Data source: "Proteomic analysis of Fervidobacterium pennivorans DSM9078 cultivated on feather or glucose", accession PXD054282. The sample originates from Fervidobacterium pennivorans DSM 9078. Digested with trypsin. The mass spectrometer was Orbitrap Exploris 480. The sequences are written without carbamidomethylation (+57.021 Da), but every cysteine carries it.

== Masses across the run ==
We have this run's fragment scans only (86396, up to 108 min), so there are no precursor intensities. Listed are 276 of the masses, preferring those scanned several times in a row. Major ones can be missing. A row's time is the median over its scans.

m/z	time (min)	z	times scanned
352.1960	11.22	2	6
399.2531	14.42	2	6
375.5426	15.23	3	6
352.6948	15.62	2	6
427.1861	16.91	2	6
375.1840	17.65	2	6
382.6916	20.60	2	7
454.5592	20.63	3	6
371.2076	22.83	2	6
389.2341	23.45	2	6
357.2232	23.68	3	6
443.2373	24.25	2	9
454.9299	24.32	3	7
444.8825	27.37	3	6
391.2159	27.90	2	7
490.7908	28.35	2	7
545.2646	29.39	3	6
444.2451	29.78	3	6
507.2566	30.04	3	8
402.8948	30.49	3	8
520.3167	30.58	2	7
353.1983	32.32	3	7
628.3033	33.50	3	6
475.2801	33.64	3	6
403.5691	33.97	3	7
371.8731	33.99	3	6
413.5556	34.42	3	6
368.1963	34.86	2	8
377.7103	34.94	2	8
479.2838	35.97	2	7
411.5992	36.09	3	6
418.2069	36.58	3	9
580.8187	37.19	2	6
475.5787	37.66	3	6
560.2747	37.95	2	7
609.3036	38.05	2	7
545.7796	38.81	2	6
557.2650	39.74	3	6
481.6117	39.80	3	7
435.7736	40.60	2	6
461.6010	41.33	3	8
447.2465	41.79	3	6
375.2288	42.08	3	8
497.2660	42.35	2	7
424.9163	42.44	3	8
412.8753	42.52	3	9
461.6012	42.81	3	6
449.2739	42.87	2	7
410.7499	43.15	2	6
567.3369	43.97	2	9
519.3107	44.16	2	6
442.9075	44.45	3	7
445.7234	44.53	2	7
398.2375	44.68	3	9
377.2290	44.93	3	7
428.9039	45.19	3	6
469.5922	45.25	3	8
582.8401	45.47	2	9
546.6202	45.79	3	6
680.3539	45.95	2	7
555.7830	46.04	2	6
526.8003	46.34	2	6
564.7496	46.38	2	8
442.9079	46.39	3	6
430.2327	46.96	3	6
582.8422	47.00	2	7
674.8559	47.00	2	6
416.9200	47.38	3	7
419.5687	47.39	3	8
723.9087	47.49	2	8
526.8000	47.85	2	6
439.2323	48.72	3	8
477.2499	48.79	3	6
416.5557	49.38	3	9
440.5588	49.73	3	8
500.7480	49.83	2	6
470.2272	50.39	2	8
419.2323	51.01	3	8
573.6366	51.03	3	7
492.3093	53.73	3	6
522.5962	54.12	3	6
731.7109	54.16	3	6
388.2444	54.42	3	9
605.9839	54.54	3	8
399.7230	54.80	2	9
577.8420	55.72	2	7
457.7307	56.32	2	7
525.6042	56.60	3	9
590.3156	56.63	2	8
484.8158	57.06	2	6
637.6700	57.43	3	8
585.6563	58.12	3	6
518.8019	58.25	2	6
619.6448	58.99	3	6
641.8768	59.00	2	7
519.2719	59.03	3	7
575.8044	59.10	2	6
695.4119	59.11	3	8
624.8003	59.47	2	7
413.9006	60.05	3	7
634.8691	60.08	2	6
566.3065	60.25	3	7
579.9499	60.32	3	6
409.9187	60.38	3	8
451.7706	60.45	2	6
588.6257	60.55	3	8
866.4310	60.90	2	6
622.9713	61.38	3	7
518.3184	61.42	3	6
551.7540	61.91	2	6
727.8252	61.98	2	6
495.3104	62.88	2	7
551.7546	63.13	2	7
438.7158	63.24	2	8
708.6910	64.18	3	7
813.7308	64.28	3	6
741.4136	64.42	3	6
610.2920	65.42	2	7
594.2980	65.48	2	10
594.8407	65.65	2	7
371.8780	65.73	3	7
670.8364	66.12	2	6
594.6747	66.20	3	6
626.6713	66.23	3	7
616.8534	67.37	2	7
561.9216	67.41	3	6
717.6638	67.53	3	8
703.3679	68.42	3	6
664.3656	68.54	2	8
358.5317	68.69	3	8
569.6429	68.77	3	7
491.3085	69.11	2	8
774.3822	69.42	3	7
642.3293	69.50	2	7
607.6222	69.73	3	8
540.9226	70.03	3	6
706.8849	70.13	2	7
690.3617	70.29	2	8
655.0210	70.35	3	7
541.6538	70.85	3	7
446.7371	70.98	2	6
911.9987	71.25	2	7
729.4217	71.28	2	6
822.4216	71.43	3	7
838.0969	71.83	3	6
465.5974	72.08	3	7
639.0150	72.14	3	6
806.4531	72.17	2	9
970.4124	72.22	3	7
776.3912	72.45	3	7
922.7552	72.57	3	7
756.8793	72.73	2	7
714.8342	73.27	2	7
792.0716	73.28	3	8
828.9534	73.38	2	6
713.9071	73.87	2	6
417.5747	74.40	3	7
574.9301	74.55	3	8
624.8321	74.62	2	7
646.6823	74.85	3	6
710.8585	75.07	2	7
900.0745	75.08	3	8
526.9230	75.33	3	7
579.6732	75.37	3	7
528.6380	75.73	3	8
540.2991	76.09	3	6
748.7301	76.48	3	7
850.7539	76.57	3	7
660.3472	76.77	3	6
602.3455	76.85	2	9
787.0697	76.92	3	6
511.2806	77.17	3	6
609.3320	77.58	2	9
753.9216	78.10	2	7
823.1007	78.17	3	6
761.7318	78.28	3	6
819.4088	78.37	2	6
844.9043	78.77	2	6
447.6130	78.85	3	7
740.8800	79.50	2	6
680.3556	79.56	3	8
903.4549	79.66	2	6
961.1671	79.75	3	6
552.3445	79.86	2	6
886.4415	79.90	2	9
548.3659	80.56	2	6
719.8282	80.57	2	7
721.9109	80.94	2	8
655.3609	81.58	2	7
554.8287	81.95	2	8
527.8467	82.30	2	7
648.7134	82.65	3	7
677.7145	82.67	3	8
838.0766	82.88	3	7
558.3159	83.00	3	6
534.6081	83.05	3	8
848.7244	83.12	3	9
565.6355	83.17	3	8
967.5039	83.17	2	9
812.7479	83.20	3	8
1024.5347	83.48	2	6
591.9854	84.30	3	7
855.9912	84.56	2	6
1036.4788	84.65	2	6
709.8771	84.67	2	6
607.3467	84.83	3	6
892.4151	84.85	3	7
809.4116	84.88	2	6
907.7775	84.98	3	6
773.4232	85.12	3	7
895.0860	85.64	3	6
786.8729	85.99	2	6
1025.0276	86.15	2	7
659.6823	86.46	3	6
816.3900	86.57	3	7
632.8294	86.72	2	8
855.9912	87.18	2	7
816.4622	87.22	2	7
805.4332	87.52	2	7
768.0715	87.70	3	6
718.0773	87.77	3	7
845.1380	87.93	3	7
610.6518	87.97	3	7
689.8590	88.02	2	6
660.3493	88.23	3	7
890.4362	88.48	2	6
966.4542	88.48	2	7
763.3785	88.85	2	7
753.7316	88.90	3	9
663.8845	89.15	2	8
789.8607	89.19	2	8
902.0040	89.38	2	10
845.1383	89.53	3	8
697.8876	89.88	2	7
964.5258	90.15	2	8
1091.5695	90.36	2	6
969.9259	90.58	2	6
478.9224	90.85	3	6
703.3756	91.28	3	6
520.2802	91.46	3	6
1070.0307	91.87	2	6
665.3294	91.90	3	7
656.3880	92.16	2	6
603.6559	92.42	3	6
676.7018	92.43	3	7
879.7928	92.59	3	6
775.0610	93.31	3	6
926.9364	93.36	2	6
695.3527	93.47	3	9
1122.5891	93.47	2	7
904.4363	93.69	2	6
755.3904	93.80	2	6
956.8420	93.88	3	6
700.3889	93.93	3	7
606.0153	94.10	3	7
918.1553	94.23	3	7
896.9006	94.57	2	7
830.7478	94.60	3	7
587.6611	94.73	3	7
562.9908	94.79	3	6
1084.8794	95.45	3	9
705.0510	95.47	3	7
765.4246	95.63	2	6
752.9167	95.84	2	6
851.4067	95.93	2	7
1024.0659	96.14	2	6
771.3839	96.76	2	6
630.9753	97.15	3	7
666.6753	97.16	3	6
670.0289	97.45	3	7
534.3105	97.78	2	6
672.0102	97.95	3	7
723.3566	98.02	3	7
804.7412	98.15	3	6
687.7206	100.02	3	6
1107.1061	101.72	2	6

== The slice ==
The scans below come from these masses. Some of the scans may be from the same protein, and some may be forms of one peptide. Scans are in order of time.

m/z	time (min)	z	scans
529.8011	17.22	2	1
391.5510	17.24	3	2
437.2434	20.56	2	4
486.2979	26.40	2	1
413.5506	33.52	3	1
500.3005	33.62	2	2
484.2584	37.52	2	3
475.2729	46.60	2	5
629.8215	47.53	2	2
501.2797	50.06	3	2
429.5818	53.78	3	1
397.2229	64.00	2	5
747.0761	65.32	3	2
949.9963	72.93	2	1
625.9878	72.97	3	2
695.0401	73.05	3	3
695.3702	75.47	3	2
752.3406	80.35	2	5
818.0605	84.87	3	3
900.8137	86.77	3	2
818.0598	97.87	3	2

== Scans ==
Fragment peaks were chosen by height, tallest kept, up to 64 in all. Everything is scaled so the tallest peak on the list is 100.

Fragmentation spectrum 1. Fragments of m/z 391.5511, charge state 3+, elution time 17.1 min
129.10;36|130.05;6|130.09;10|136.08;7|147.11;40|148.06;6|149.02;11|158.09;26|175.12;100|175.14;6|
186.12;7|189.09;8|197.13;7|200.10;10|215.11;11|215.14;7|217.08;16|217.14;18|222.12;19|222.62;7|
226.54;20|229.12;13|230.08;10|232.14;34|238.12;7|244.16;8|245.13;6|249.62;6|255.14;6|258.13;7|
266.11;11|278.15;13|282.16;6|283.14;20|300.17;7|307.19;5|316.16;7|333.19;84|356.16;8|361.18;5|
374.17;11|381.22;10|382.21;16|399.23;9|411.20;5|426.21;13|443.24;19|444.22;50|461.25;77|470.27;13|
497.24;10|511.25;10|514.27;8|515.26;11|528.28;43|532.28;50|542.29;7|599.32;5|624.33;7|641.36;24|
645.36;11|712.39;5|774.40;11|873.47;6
Assignments:
y1 175.12
y2 232.14
y3 333.19
y4 461.25
y5 532.28
y6 645.36
y7 774.40
y8 873.47
b3 300.17
b4 399.23
b5 528.28
b6 641.36
b7 712.39
y1-17 158.09
y2-17 215.11
y3-17 316.16
y4-18 443.24
y4-17 444.22
y4-18^2 222.12
y4-17^2 222.62
y5-18 514.27
y5-17 515.26
y5-17^2 258.13
b3-18 282.16
b3-17 283.14
b4-18 381.22
b4-17 382.21
b5-17 511.25
b6-17 624.33
GK internal 186.12
AQ internal 200.10
VE internal 229.12
Best match: NGKVELAQTGR (confident, 99%)

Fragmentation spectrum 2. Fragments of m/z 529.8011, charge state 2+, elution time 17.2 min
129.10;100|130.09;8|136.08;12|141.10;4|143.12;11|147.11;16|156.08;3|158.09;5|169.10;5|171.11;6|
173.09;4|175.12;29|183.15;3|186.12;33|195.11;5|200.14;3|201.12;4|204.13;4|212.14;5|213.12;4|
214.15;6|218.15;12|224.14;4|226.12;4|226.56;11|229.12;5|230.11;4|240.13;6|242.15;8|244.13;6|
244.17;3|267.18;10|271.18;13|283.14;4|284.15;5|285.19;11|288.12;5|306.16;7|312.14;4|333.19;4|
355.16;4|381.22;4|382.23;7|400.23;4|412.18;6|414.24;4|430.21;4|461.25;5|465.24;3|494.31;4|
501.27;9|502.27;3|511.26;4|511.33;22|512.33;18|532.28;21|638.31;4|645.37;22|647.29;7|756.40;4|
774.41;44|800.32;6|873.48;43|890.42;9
Against scan 1, this peptide measures about 114.04 Da lighter. Recurring here: scan 1's y1, y3, y4, y5, y6, y7 and y8. Moved by the same mass: that scan's b3 to 186.12 (b2 here), b4 to 285.19 (b3 here), b5 to 414.24 (b4 here).
Assignments:
y1 175.12
y3 333.19
y4 461.25
y5 532.28
y6 645.37
y7 774.41
y8 873.48
b2 186.12
b3 285.19
b4 414.24
y1-17 158.09
y7-18 756.40
b2-17 169.10
b3-18 267.18
Best match: GKVELAQTGR (confident, 99%)

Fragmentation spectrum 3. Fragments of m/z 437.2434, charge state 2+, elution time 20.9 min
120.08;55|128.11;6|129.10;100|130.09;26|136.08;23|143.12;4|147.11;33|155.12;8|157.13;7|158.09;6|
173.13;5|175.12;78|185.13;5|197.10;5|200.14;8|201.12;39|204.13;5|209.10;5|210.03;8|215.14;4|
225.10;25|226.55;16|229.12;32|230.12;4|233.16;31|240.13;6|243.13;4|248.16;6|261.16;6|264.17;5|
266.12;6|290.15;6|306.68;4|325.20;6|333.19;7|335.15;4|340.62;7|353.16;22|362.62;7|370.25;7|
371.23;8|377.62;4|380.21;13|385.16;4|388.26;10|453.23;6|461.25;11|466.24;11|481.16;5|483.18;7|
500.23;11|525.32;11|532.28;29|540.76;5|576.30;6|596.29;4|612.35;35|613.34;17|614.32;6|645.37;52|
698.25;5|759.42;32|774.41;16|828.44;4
Relative to scan 2, this peptide measures about 185.12 Da lighter. Recurring here: that scan's y1, y3, y4, y5, y6 and y7. Moved by the same mass: that scan's b4 to 229.12 (b2 here).
Assignments:
y1 175.12
y3 333.19
y4 461.25
y5 532.28
y6 645.37
y7 774.41
b2 229.12
y1-17 158.09
a2 201.12
Best match: VELAQTGR (confident, 99%)
Further peaks fit a co-eluting peptide: IFSHQLK (2+, m/z 436.75): y1 147.11, b2 261.16, y3 388.26, y4 525.32, y5 612.35, y6 759.42

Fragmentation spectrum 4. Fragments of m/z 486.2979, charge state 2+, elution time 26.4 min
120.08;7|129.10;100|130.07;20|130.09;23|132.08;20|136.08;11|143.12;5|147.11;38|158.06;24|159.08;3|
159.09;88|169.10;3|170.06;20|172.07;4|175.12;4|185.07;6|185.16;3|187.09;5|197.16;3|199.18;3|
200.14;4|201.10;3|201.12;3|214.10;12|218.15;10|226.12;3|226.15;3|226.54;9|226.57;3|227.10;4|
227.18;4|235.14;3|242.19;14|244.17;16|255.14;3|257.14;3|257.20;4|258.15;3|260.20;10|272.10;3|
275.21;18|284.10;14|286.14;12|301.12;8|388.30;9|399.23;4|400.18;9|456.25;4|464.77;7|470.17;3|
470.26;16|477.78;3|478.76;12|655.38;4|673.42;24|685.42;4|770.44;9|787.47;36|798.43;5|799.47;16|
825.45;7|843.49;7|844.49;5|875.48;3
Assignments:
y1 147.11
y2 218.15
y8 843.49
b6 655.38
y1-18 129.10
y1-17 130.09
y2-18 200.14
y2-17 201.12
b2-18 226.12
b2-17 227.10
parent-17^2 477.78
Best match: KDNILAVAK (likely, 80%); or none of these (unlikely, 20%)

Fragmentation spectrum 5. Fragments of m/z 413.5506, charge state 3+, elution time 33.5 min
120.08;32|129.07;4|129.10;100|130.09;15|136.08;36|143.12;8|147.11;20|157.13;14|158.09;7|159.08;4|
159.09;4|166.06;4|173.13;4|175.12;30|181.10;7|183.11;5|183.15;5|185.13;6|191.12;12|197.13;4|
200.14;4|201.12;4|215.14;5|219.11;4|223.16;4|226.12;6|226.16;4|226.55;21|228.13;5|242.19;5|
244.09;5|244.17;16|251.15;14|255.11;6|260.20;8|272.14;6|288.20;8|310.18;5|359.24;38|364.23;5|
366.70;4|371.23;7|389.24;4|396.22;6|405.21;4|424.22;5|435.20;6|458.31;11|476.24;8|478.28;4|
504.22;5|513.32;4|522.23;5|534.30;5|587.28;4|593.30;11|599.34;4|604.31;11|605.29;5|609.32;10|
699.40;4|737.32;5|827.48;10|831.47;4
Assignments:
y1 147.11
y2 260.20
y3 389.24
b2 272.14
b3 435.20
b4 522.23
b6 737.32
y1-18 129.10
y1-17 130.09
y2-18 242.19
y3-18 371.23
y5-17 599.34
y6-18 699.40
b2-17 255.11
b4-18 504.22
Imm-Y 136.08
Best match: DRYSTNIELK (confident, 99%)

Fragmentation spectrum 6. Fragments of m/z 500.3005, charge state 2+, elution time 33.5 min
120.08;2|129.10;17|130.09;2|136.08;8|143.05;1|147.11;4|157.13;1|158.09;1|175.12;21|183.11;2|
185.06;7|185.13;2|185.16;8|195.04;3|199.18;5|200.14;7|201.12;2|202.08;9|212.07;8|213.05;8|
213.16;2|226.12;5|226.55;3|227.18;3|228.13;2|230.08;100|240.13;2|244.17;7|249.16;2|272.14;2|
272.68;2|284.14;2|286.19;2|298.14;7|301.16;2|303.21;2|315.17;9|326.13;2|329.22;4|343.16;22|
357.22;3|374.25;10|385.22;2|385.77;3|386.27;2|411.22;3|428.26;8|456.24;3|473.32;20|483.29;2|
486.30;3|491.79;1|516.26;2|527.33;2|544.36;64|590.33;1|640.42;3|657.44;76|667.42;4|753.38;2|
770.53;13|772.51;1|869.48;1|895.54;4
Assignments:
y1 175.12
y2 303.21
y3 374.25
y4 473.32
y5 544.36
y5^2 272.68
y6 657.44
y6^2 329.22
y7 770.53
y7^2 385.77
b2 230.08
b3 343.16
y1-17 158.09
y2-17 286.19
y3-17 357.22
y5-17 527.33
y6-17 640.42
b2-18 212.07
b2-17 213.05
b3-17 326.13
a2 202.08
a3 315.17
parent-17^2 491.79
LA-28 internal 157.13
LA internal 185.13
IL-28 internal 199.18
AK internal 200.14
IL internal 227.18
NI internal 228.13
Best match: DNILAVAKR (confident, 99%)

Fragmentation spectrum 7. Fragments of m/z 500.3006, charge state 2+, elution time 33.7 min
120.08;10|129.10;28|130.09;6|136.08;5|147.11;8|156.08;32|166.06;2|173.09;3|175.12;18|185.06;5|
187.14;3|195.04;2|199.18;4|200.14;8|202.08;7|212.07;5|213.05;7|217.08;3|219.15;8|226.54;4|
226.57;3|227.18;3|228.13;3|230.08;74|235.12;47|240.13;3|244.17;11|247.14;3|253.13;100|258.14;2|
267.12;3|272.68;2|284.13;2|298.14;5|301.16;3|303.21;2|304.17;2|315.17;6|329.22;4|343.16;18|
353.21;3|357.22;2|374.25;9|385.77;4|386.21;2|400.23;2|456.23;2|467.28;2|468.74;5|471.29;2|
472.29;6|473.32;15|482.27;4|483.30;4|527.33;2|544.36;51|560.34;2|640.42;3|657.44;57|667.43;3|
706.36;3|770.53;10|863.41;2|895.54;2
The same precursor as scan 6 and at about the same time. Shared peaks include that scan's y3, y4, y5, y5^2, y6, y6^2, y7 and y7^2.
Assignments:
y1 175.12
y2 303.21
y3 374.25
y4 473.32
y5 544.36
y5^2 272.68
y6 657.44
y6^2 329.22
y7 770.53
y7^2 385.77
b2 230.08
b3 343.16
y3-17 357.22
y5-17 527.33
y6-17 640.42
b2-18 212.07
b2-17 213.05
a2 202.08
a3 315.17
IL-28 internal 199.18
AK internal 200.14
IL internal 227.18
NI internal 228.13
Best match: DNILAVAKR (confident, 99%)

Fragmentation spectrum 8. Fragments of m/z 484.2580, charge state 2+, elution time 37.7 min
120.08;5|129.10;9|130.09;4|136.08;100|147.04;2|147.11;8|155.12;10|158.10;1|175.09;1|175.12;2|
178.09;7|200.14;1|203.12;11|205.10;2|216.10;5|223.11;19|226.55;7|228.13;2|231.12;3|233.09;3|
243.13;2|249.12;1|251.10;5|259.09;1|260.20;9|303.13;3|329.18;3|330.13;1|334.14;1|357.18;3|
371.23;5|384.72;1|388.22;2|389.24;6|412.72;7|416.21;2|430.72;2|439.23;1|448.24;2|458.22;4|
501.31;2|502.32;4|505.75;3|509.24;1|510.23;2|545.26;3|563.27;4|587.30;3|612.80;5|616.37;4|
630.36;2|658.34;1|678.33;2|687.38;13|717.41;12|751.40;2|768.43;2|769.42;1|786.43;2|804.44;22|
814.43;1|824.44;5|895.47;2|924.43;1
Against scan 5, this peptide measures about 271.13 Da lighter. Shared peaks include that scan's y1, y2 and y3. Shifted by that mass: scan 5's b4 to 251.10 (b2 here).
Assignments:
y1 147.11
y2 260.20
y3 389.24
y4 502.32
y5 616.37
y6 717.41
y7 804.44
b2 251.10
y1-18 129.10
y1-17 130.09
y3-18 371.23
y7-18 786.43
b2-18 233.09
b3-18 334.14
a2 223.11
NI-28 internal 200.14
TN internal 216.10
NI internal 228.13
IE internal 243.13
STN internal 303.13
TNI internal 329.18
NIE internal 357.18
STNI internal 416.21
TNIE internal 458.22
Imm-Y 136.08
Best match: YSTNIELK (confident, 99%)

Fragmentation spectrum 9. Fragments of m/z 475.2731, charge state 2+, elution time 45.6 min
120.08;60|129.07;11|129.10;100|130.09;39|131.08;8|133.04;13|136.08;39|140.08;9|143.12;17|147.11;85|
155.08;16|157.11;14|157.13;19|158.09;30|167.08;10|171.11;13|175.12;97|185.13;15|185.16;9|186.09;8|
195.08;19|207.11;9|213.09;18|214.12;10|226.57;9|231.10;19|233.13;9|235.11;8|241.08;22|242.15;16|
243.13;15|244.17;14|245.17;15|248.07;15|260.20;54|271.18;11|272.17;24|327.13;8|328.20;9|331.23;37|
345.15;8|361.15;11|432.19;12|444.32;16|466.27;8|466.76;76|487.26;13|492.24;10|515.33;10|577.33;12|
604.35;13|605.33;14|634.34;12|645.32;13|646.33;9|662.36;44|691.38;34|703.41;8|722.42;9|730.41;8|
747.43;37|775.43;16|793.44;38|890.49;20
Assignments:
y1 175.12
y5 515.33
y7 793.44
b4 492.24
b5 605.33
b7 775.43
y1-18 157.11
y1-17 158.09
y2-17 271.18
y3-17 328.20
b6-17 645.32
a5 577.33
a7 747.43
parent-18^2 466.27
parent-17^2 466.76
Imm-F 120.08
Best match: RMFGIGIR (confident, 98%)

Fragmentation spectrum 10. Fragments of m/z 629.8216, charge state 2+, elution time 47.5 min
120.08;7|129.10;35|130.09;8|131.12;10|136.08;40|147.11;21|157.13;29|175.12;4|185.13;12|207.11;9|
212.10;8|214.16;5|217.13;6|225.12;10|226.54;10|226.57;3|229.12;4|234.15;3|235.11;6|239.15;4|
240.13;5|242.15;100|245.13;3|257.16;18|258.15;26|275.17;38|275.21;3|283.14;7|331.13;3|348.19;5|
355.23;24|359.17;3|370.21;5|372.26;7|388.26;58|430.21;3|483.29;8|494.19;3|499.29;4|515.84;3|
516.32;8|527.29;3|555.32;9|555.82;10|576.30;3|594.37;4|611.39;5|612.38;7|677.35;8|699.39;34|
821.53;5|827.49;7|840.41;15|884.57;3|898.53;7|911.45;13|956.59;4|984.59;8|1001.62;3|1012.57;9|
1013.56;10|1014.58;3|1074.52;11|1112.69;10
Assignments:
y1 147.11
y2 234.15
y5 576.30
y6 677.35
y7 840.41
y8 911.45
y9 1074.52
b2 185.13
b3 348.19
y1-18 129.10
y1-17 130.09
a2 157.13
TND internal 331.13
YTND internal 494.19
Imm-Y 136.08
Best match: AIYAYTNDLSK (confident, 99%)

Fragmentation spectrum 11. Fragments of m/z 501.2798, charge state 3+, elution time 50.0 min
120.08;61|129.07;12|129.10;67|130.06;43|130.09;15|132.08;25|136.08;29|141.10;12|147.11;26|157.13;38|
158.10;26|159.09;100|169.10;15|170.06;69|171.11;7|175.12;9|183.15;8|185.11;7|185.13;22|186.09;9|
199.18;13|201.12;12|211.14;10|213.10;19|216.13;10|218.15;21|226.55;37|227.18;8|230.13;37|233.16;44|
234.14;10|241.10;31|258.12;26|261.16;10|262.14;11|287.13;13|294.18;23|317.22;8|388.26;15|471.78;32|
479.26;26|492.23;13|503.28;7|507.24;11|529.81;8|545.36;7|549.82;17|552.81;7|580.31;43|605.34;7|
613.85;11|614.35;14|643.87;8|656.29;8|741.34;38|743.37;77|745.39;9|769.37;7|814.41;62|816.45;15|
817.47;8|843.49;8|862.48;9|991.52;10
Assignments:
y1 147.11
y2 218.15
y3 317.22
y4 388.26
y8 843.49
y10^2 529.81
y12^2 643.87
y1-18 129.10
y1-17 130.09
y2-17 201.12
Best match: TNDLSKDNILAVAK (probable, 90%)

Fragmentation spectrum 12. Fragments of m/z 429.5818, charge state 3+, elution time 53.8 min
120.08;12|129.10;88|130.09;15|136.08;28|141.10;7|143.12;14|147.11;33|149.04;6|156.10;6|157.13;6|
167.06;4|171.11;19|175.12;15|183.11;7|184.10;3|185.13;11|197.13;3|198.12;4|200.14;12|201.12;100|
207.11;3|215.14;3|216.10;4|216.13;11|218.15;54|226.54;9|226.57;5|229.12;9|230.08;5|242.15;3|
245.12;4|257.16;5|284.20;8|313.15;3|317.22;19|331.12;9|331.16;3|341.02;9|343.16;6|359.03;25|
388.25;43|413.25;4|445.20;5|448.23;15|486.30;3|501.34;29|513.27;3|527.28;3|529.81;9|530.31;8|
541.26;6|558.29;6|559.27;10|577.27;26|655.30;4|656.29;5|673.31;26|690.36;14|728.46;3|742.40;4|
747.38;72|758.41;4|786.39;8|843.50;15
Relative to scan 11, the neutral mass is about 215.09 Da lighter. Shared peaks include that scan's y1, y2, y3, y4, y8 and y10^2.
Assignments:
y1 147.11
y2 218.15
y3 317.22
y4 388.25
y5 501.34
y7 728.46
y8 843.50
y9^2 486.30
y10^2 529.81
b2 229.12
b5 559.27
b6 673.31
b7 786.39
y1-18 129.10
y1-17 130.09
y2-18 200.14
b5-18 541.26
b6-18 655.30
b6-17 656.29
a2 201.12
a7 758.41
AV-28 internal 143.12
LA-28 internal 157.13
AV internal 171.11
LA internal 185.13
SK-18 internal 198.12
SK internal 216.13
DN internal 230.08
AVA internal 242.15
LAV internal 284.20
SKD-18 internal 313.15
SKD internal 331.16
DNI internal 343.16
SKDN internal 445.20
Best match: DLSKDNILAVAK (confident, 99%)

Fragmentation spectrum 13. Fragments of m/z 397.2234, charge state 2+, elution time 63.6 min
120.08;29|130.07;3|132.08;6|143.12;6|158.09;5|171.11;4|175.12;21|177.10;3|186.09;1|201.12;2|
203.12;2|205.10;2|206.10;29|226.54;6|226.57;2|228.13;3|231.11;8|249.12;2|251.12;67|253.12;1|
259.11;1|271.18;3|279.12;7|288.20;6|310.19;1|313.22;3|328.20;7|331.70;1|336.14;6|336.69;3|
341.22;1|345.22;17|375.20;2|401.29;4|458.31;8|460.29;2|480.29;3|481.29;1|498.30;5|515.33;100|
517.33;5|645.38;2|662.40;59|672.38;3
Relative to scan 9, this peptide measures about 156.10 Da lighter. Shared peaks include that scan's y1 and y5. Shifted by that mass: that scan's b4 to 336.14 (b3 here).
Assignments:
y1 175.12
y2 288.20
y3 345.22
y4 458.31
y5 515.33
y6 662.40
y6^2 331.70
b2 279.12
b3 336.14
y1-17 158.09
y2-17 271.18
y3-17 328.20
y5-17 498.30
y6-17 645.38
a2 251.12
GI-28 internal 143.12
GI internal 171.11
FG-28 internal 177.10
FG internal 205.10
GIG internal 228.13
GIGI internal 341.22
FGIG internal 375.20
Imm-F 120.08
Best match: MFGIGIR (confident, 99%)

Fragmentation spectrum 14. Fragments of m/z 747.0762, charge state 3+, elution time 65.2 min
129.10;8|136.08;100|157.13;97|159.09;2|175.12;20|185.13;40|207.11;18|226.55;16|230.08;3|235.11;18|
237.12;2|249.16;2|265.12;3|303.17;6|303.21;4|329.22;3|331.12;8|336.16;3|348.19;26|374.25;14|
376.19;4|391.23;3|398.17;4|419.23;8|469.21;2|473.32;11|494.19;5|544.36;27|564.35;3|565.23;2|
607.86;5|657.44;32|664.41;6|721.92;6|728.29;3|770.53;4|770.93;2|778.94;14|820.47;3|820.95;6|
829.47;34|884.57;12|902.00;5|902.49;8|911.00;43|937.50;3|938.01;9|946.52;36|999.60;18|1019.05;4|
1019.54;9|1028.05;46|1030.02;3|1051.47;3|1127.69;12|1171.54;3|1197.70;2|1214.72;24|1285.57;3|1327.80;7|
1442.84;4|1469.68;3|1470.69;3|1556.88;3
Relative to scan 10, this peptide measures about 980.58 Da heavier. Recurring here: that scan's b2 and b3. Shifted by that mass: that scan's y1 to 1127.69 (y10 here), y2 to 1214.72 (y11 here), y5 to 1556.88 (y14 here).
Assignments:
y1 175.12
y2 303.21
y3 374.25
y4 473.32
y5 544.36
y6 657.44
y6^2 329.22
y7 770.53
y8 884.57
y9 999.60
y10 1127.69
y10^2 564.35
y11 1214.72
y11^2 607.86
y12 1327.80
y12^2 664.41
y13 1442.84
y13^2 721.92
y14 1556.88
y14^2 778.94
y15^2 829.47
y16^2 911.00
y17^2 946.52
y18^2 1028.05
b2 185.13
b3 348.19
b4 419.23
b13 1469.68
y11-17 1197.70
y15-18^2 820.47
y15-17^2 820.95
y16-18^2 902.00
y16-17^2 902.49
y17-17^2 938.01
y18-18^2 1019.05
y18-17^2 1019.54
a2 157.13
a4 391.23
YA-28 internal 207.11
ND internal 230.08
YA internal 235.11
YT-28 internal 237.12
YT internal 265.12
TND internal 331.12
AYT internal 336.16
YAY internal 398.17
YTND internal 494.19
Imm-Y 136.08
b13 isotope 1470.69
Best match: AIYAYTNDLSKDNILAVAKR (confident, 99%)

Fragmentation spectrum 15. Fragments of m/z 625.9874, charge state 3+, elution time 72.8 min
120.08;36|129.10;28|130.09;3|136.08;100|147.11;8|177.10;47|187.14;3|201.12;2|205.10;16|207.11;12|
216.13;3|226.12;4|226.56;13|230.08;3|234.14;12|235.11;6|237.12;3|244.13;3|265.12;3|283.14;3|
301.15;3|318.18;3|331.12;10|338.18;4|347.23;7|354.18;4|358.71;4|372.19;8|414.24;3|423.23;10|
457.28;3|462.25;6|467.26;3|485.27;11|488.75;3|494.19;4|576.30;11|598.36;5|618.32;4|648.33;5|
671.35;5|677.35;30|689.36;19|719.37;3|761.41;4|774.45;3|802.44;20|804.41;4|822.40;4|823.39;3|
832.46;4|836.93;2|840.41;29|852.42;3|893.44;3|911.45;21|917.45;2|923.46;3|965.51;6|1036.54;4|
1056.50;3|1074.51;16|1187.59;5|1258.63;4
Compared with scan 10, the neutral mass is about 617.31 Da heavier. Recurring here: that scan's y1, y2, y5, y6, y7, y8 and y9. Shifted by that mass: that scan's b2 to 802.44 (b8 here), b3 to 965.51 (b9 here).
Assignments:
y1 147.11
y2 234.14
y3 347.23
y4 462.25
y5 576.30
y6 677.35
y7 840.41
y8 911.45
y9 1074.51
y10 1187.59
y11 1258.63
b2 205.10
b3 318.18
b6 618.32
b7 689.36
b8 802.44
b9 965.51
b10 1036.54
y1-18 129.10
y1-17 130.09
y2-18 216.13
y7-18 822.40
y8-18 893.44
y9-18 1056.50
b6-17^2 301.15
b7-18 671.35
a2 177.10
a8 774.45
LS internal 201.12
YA-28 internal 207.11
ND internal 230.08
YA internal 235.11
YT-28 internal 237.12
DK internal 244.13
YT internal 265.12
TND internal 331.12
GDKA internal 372.19
LGDK internal 414.24
YTND internal 494.19
Imm-F 120.08
Imm-Y 136.08
Best match: GFLGDKAIYAYTNDLSK (confident, 99%)

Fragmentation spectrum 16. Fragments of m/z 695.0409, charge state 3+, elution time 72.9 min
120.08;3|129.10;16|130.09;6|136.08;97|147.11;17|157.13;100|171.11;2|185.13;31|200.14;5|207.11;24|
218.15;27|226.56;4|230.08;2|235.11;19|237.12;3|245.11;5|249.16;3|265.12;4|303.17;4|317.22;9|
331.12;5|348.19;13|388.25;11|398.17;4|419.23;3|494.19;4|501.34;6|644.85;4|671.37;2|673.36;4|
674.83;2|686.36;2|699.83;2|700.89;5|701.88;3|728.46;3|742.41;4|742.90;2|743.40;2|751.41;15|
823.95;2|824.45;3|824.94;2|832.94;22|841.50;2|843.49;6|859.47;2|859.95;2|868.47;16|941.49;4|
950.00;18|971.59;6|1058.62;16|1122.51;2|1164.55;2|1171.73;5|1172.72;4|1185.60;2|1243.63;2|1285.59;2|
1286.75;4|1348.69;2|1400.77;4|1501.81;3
Compared with scan 14, this peptide measures about 156.11 Da lighter. The peaks in common include that scan's b2, b3 and b4. Shifted by that mass: scan 14's y2 to 147.11 (y1 here), y3 to 218.15 (y2 here), y4 to 317.22 (y3 here), y5 to 388.25 (y4 here), y6 to 501.34 (y5 here).
Assignments:
y1 147.11
y2 218.15
y3 317.22
y4 388.25
y5 501.34
y7 728.46
y8 843.49
y9 971.59
y10 1058.62
y13 1400.77
y13^2 700.89
y14 1501.81
y14^2 751.41
y15^2 832.94
y16^2 868.47
y17^2 950.00
b2 185.13
b3 348.19
b4 419.23
y1-18 129.10
y1-17 130.09
y2-18 200.14
y14-18^2 742.41
y14-17^2 742.90
y15-18^2 823.95
y16-17^2 859.95
y17-17^2 941.49
a2 157.13
AV internal 171.11
YA-28 internal 207.11
ND internal 230.08
YA internal 235.11
YT-28 internal 237.12
YT internal 265.12
TND internal 331.12
YAY internal 398.17
YTND internal 494.19
Imm-Y 136.08
y14-17^2 isotope 743.40
y15-18^2 isotope 824.45
Best match: AIYAYTNDLSKDNILAVAK (confident, 99%)

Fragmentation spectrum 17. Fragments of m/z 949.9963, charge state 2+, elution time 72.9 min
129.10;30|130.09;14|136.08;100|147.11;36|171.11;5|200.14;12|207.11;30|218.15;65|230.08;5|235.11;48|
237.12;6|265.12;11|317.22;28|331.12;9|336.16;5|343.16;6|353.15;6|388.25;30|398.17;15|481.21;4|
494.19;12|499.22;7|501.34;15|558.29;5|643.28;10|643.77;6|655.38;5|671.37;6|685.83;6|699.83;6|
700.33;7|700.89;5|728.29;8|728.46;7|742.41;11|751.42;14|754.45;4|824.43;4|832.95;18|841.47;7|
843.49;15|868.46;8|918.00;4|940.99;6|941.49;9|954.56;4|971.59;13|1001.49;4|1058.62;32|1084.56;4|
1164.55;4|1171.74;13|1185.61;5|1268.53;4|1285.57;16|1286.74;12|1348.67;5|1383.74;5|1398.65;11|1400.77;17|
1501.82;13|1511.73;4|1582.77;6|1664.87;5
Relative to scan 16, the neutral mass is about 184.12 Da lighter. Recurring here: scan 16's y9, y10, y13, y13^2, y14, y14^2, y15^2 and y16^2. Moved by the same mass: scan 16's b4 to 235.11 (b2 here).
Assignments:
y1 147.11
y2 218.15
y3 317.22
y4 388.25
y5 501.34
y7 728.46
y8 843.49
y9 971.59
y10 1058.62
y12 1286.74
y13 1400.77
y13^2 700.89
y14 1501.82
y14^2 751.42
y15 1664.87
y15^2 832.95
y16^2 868.46
b2 235.11
b3 398.17
b4 499.22
b6 728.29
b11 1285.57
b11^2 643.28
b12 1398.65
b12^2 699.83
b13 1511.73
b14 1582.77
y1-18 129.10
y1-17 130.09
y2-18 200.14
y9-17 954.56
y13-17 1383.74
y14-18^2 742.41
y15-17^2 824.43
b4-18 481.21
b11-17 1268.53
a2 207.11
parent-18^2 940.99
parent-17^2 941.49
AV internal 171.11
ND internal 230.08
YT-28 internal 237.12
YT internal 265.12
TND internal 331.12
AYT internal 336.16
NDL internal 343.16
YTND internal 494.19
Imm-Y 136.08
b12^2 isotope 700.33
Best match: YAYTNDLSKDNILAVAK (confident, 99%)

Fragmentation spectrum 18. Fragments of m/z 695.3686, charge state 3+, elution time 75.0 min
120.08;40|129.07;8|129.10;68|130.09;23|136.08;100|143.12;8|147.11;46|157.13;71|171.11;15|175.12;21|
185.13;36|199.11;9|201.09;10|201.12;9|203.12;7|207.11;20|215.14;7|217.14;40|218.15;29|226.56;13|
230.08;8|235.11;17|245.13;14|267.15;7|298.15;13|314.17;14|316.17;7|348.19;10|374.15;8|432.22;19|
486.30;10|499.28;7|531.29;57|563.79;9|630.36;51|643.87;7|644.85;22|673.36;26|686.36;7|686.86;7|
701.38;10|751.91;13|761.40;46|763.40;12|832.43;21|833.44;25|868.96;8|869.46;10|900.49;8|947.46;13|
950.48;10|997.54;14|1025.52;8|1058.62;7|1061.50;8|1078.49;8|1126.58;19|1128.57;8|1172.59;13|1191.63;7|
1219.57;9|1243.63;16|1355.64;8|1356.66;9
Against scan 16, the neutral mass is about 0.98 Da heavier. The peaks in common include that scan's b2, b3, y1, y2 and y10. Moved by the same mass, divided by the ion's charge: scan 16's y13^2 to 701.38, y14^2 to 751.91, y15^2 to 833.44, y16^2 to 868.96, y17^2 to 950.48.
Assignments:
y1 147.11
y2 218.15
y9^2 486.30
y10 1058.62
y12^2 643.87
y13^2 701.38
y14^2 751.91
y15^2 833.44
y16^2 868.96
y17^2 950.48
b2 185.13
b3 348.19
y1-18 129.10
y1-17 130.09
y2-17 201.12
a2 157.13
Imm-Y 136.08
Best match: AIYAYTN[Deamidated]DLSKDNILAVAK (confident, 98%)

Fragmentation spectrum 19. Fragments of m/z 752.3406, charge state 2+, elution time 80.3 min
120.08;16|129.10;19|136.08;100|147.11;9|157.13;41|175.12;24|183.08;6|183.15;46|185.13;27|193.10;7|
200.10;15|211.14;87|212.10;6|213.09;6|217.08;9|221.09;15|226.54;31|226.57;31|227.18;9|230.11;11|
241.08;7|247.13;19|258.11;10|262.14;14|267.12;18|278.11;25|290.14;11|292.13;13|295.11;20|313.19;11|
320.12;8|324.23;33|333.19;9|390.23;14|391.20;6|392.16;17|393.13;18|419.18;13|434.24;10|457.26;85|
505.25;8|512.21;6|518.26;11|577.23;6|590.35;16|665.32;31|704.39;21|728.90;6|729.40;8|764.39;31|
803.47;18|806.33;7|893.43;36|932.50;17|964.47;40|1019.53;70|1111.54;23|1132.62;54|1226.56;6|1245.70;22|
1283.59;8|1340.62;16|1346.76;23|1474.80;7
Assignments:
y1 175.12
y2 290.14
y3 419.18
y4 518.26
y5 665.32
y6 764.39
y7 893.43
y8 964.47
y9 1111.54
y10 1226.56
y11 1283.59
y12 1340.62
b2 221.09
b3 278.11
b4 393.13
a2 193.10
GDF internal 320.12
Imm-F 120.08
Imm-Y 136.08
Best match: YGGDFAEVFVEDR (confident, 99%)
Further peaks fit a co-eluting peptide: LAQESSYQTLLSEVNSLKDK (3+, m/z 751.73): y1 147.11, b2 185.13, y2 262.14, b3 313.19, y3 390.23, y5 590.35, y6 704.39, y7 803.47, y8 932.50, y9 1019.53, y10 1132.62, y11 1245.70, y12 1346.76, y13 1474.80

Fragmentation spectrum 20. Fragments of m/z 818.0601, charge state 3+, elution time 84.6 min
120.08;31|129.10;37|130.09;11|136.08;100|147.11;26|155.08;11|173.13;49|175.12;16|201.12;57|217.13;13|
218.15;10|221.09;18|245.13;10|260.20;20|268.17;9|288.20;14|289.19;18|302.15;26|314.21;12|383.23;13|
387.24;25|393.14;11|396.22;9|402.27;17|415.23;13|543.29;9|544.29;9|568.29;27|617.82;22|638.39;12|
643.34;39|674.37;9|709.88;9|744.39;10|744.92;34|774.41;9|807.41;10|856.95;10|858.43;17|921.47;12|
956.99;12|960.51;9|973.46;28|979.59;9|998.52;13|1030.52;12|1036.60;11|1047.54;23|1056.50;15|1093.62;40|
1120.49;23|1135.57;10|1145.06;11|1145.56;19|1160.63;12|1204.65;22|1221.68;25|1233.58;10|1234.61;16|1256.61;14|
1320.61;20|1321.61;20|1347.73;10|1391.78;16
Assignments:
y1 147.11
y2 260.20
y13^2 807.41
y14^2 856.95
y15^2 921.47
y16^2 956.99
y17^2 1030.52
y20^2 1145.06
b2 221.09
b4 393.14
y1-18 129.10
y1-17 130.09
Imm-F 120.08
Imm-Y 136.08
y20^2 isotope 1145.56
Best match: YGGDFAEVFVEDRYSTNIELK (probable, 90%)
Further peaks fit a co-eluting peptide: SILSLM[Oxidation]DNTPEEIR (2+, m/z 817.41): y1 175.12, b2 201.12, y2 288.20, b3 314.21, y5 643.34, y6 744.39, y7 858.43, y8 973.46, y9 1120.49, y10 1233.58, y11 1320.61

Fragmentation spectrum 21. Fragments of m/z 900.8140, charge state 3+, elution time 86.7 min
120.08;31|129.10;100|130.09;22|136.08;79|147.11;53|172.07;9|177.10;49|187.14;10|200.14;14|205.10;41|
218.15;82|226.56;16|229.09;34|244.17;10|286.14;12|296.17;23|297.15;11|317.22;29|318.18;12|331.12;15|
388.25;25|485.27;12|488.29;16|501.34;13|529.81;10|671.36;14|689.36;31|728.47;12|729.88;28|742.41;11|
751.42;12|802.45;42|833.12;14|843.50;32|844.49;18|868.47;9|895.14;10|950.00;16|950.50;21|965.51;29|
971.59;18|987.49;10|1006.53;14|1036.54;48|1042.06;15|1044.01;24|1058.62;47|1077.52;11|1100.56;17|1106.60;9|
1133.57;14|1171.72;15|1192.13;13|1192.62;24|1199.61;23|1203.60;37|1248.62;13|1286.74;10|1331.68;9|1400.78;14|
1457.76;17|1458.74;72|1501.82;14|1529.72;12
Relative to scan 16, the neutral mass is about 617.32 Da heavier. Shared peaks include that scan's y8, y9, y10, y13, y14, y14^2, y16^2 and y17^2. Shifted by that mass: scan 16's b2 to 802.45 (b8 here), b3 to 965.51 (b9 here), b4 to 1036.54 (b10 here).
Assignments:
y1 147.11
y2 218.15
y3 317.22
y4 388.25
y5 501.34
y7 728.47
y8 843.50
y9 971.59
y10 1058.62
y10^2 529.81
y12 1286.74
y13 1400.78
y14 1501.82
y14^2 751.42
y16^2 868.47
y17^2 950.00
y18^2 1006.53
y19^2 1042.06
y22^2 1192.13
b2 205.10
b3 318.18
b7 689.36
b8 802.45
b9 965.51
b10 1036.54
b11 1199.61
b14 1529.72
b19^2 1044.01
b20^2 1100.56
b22^2 1192.62
y1-18 129.10
y1-17 130.09
y2-18 200.14
y14-18^2 742.41
a2 177.10
parent-17^3 895.14
LGD internal 286.14
TND internal 331.12
Imm-F 120.08
Imm-Y 136.08
y17^2 isotope 950.50
Best match: GFLGDKAIYAYTNDLSKDNILAVAK (confident, 99%)

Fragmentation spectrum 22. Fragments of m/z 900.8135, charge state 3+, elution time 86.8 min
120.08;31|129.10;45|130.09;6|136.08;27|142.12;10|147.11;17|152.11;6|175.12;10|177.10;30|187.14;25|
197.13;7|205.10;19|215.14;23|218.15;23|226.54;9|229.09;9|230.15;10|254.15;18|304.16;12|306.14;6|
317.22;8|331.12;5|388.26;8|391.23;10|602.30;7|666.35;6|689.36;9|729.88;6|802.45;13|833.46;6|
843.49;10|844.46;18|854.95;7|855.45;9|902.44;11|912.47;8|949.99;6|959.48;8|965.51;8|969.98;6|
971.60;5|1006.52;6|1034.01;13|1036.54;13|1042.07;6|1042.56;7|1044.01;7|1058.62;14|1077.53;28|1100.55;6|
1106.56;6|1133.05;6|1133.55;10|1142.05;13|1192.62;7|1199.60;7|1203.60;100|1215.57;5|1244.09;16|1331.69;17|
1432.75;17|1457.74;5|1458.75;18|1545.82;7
The same precursor as scan 21 and at about the same time. Shared peaks include that scan's y3, y4, y8, y9, y10, y17^2, y18^2 and y19^2.
Assignments:
y1 147.11
y2 218.15
y3 317.22
y4 388.26
y8 843.49
y9 971.60
y10 1058.62
y17^2 949.99
y18^2 1006.52
y19^2 1042.07
b2 205.10
b7 689.36
b8 802.45
b9 965.51
b10 1036.54
b11 1199.60
b19^2 1044.01
b20^2 1100.55
b22^2 1192.62
y1-18 129.10
y1-17 130.09
a2 177.10
TND internal 331.12
Imm-F 120.08
Imm-Y 136.08
Best match: GFLGDKAIYAYTNDLSKDNILAVAK (confident, 99%)
Further peaks fit a co-eluting peptide: LTGFESGADDYLTKPFDNEELLAR (3+, m/z 901.10): y1 175.12, b2 215.14, y7 844.46, y8 959.48, y10 1203.60, y11 1331.69, y12 1432.75, y13 1545.82

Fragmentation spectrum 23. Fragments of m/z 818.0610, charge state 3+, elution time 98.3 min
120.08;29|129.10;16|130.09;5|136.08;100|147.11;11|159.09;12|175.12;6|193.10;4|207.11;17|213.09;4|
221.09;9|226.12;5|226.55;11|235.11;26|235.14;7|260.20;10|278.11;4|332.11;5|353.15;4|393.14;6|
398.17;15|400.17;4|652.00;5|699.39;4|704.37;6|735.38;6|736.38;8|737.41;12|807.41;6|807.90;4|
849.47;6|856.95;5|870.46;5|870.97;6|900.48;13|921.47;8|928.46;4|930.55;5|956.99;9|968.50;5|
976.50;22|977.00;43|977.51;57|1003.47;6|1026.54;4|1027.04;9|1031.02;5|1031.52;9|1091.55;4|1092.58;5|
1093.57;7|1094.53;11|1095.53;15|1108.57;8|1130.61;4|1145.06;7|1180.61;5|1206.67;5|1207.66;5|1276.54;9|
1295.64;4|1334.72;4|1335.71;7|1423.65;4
Same precursor as scan 20, but 14 min later. Shared peaks include that scan's b4, y1, y2, y13^2, y14^2, y15^2, y16^2 and y20^2.
Assignments:
y1 147.11
y2 260.20
y13^2 807.41
y14^2 856.95
y15^2 921.47
y16^2 956.99
y20^2 1145.06
b2 221.09
b3 278.11
b4 393.14
y1-18 129.10
y1-17 130.09
a2 193.10
Imm-F 120.08
Imm-Y 136.08
Best match: YGGDFAEVFVEDRYSTNIELK (confident, 99%)

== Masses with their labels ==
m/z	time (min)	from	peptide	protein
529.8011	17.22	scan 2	GKVELAQTGR	Zn-dependent protease-like protein (H9UEL5)
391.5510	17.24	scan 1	NGKVELAQTGR	Zn-dependent protease-like protein (H9UEL5)
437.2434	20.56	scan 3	VELAQTGR	Zn-dependent protease-like protein (H9UEL5)
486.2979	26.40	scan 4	KDNILAVAK (uncertain)	Zn-dependent protease-like protein (H9UEL5), if the peptide is right
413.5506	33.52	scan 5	DRYSTNIELK	Zn-dependent protease-like protein (H9UEL5)
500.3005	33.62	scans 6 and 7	DNILAVAKR	Zn-dependent protease-like protein (H9UEL5)
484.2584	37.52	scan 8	YSTNIELK	Zn-dependent protease-like protein (H9UEL5)
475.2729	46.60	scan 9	RMFGIGIR	Zn-dependent protease-like protein (H9UEL5)
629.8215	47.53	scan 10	AIYAYTNDLSK	Zn-dependent protease-like protein (H9UEL5)
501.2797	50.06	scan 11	TNDLSKDNILAVAK	Zn-dependent protease-like protein (H9UEL5)
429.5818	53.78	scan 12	DLSKDNILAVAK	Zn-dependent protease-like protein (H9UEL5)
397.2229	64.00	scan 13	MFGIGIR	Zn-dependent protease-like protein (H9UEL5)
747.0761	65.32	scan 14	AIYAYTNDLSKDNILAVAKR	Zn-dependent protease-like protein (H9UEL5)
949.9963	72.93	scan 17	YAYTNDLSKDNILAVAK	Zn-dependent protease-like protein (H9UEL5)
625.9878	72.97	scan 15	GFLGDKAIYAYTNDLSK	Zn-dependent protease-like protein (H9UEL5)
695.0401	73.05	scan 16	AIYAYTNDLSKDNILAVAK	Zn-dependent protease-like protein (H9UEL5)
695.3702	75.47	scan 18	AIYAYTN[Deamidated]DLSKDNILAVAK	Zn-dependent protease-like protein (H9UEL5)
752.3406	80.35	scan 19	YGGDFAEVFVEDR	Zn-dependent protease-like protein (H9UEL5)
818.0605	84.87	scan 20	YGGDFAEVFVEDRYSTNIELK	Zn-dependent protease-like protein (H9UEL5)
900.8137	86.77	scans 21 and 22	GFLGDKAIYAYTNDLSKDNILAVAK	Zn-dependent protease-like protein (H9UEL5)
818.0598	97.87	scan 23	YGGDFAEVFVEDRYSTNIELK	Zn-dependent protease-like protein (H9UEL5)

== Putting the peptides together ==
- Scans 1, 2, 3, 5, 6, 7, 8, 9, 10, 11, 12, 13, 14, 15, 16, 17, 18, 19, 20, 21, 22 and 23: 18 peptides of Zn-dependent protease-like protein (Ferpe_1909, H9UEL5). These scans cover residues 20-84 of its 465 residues. Scan 4 may belong here too.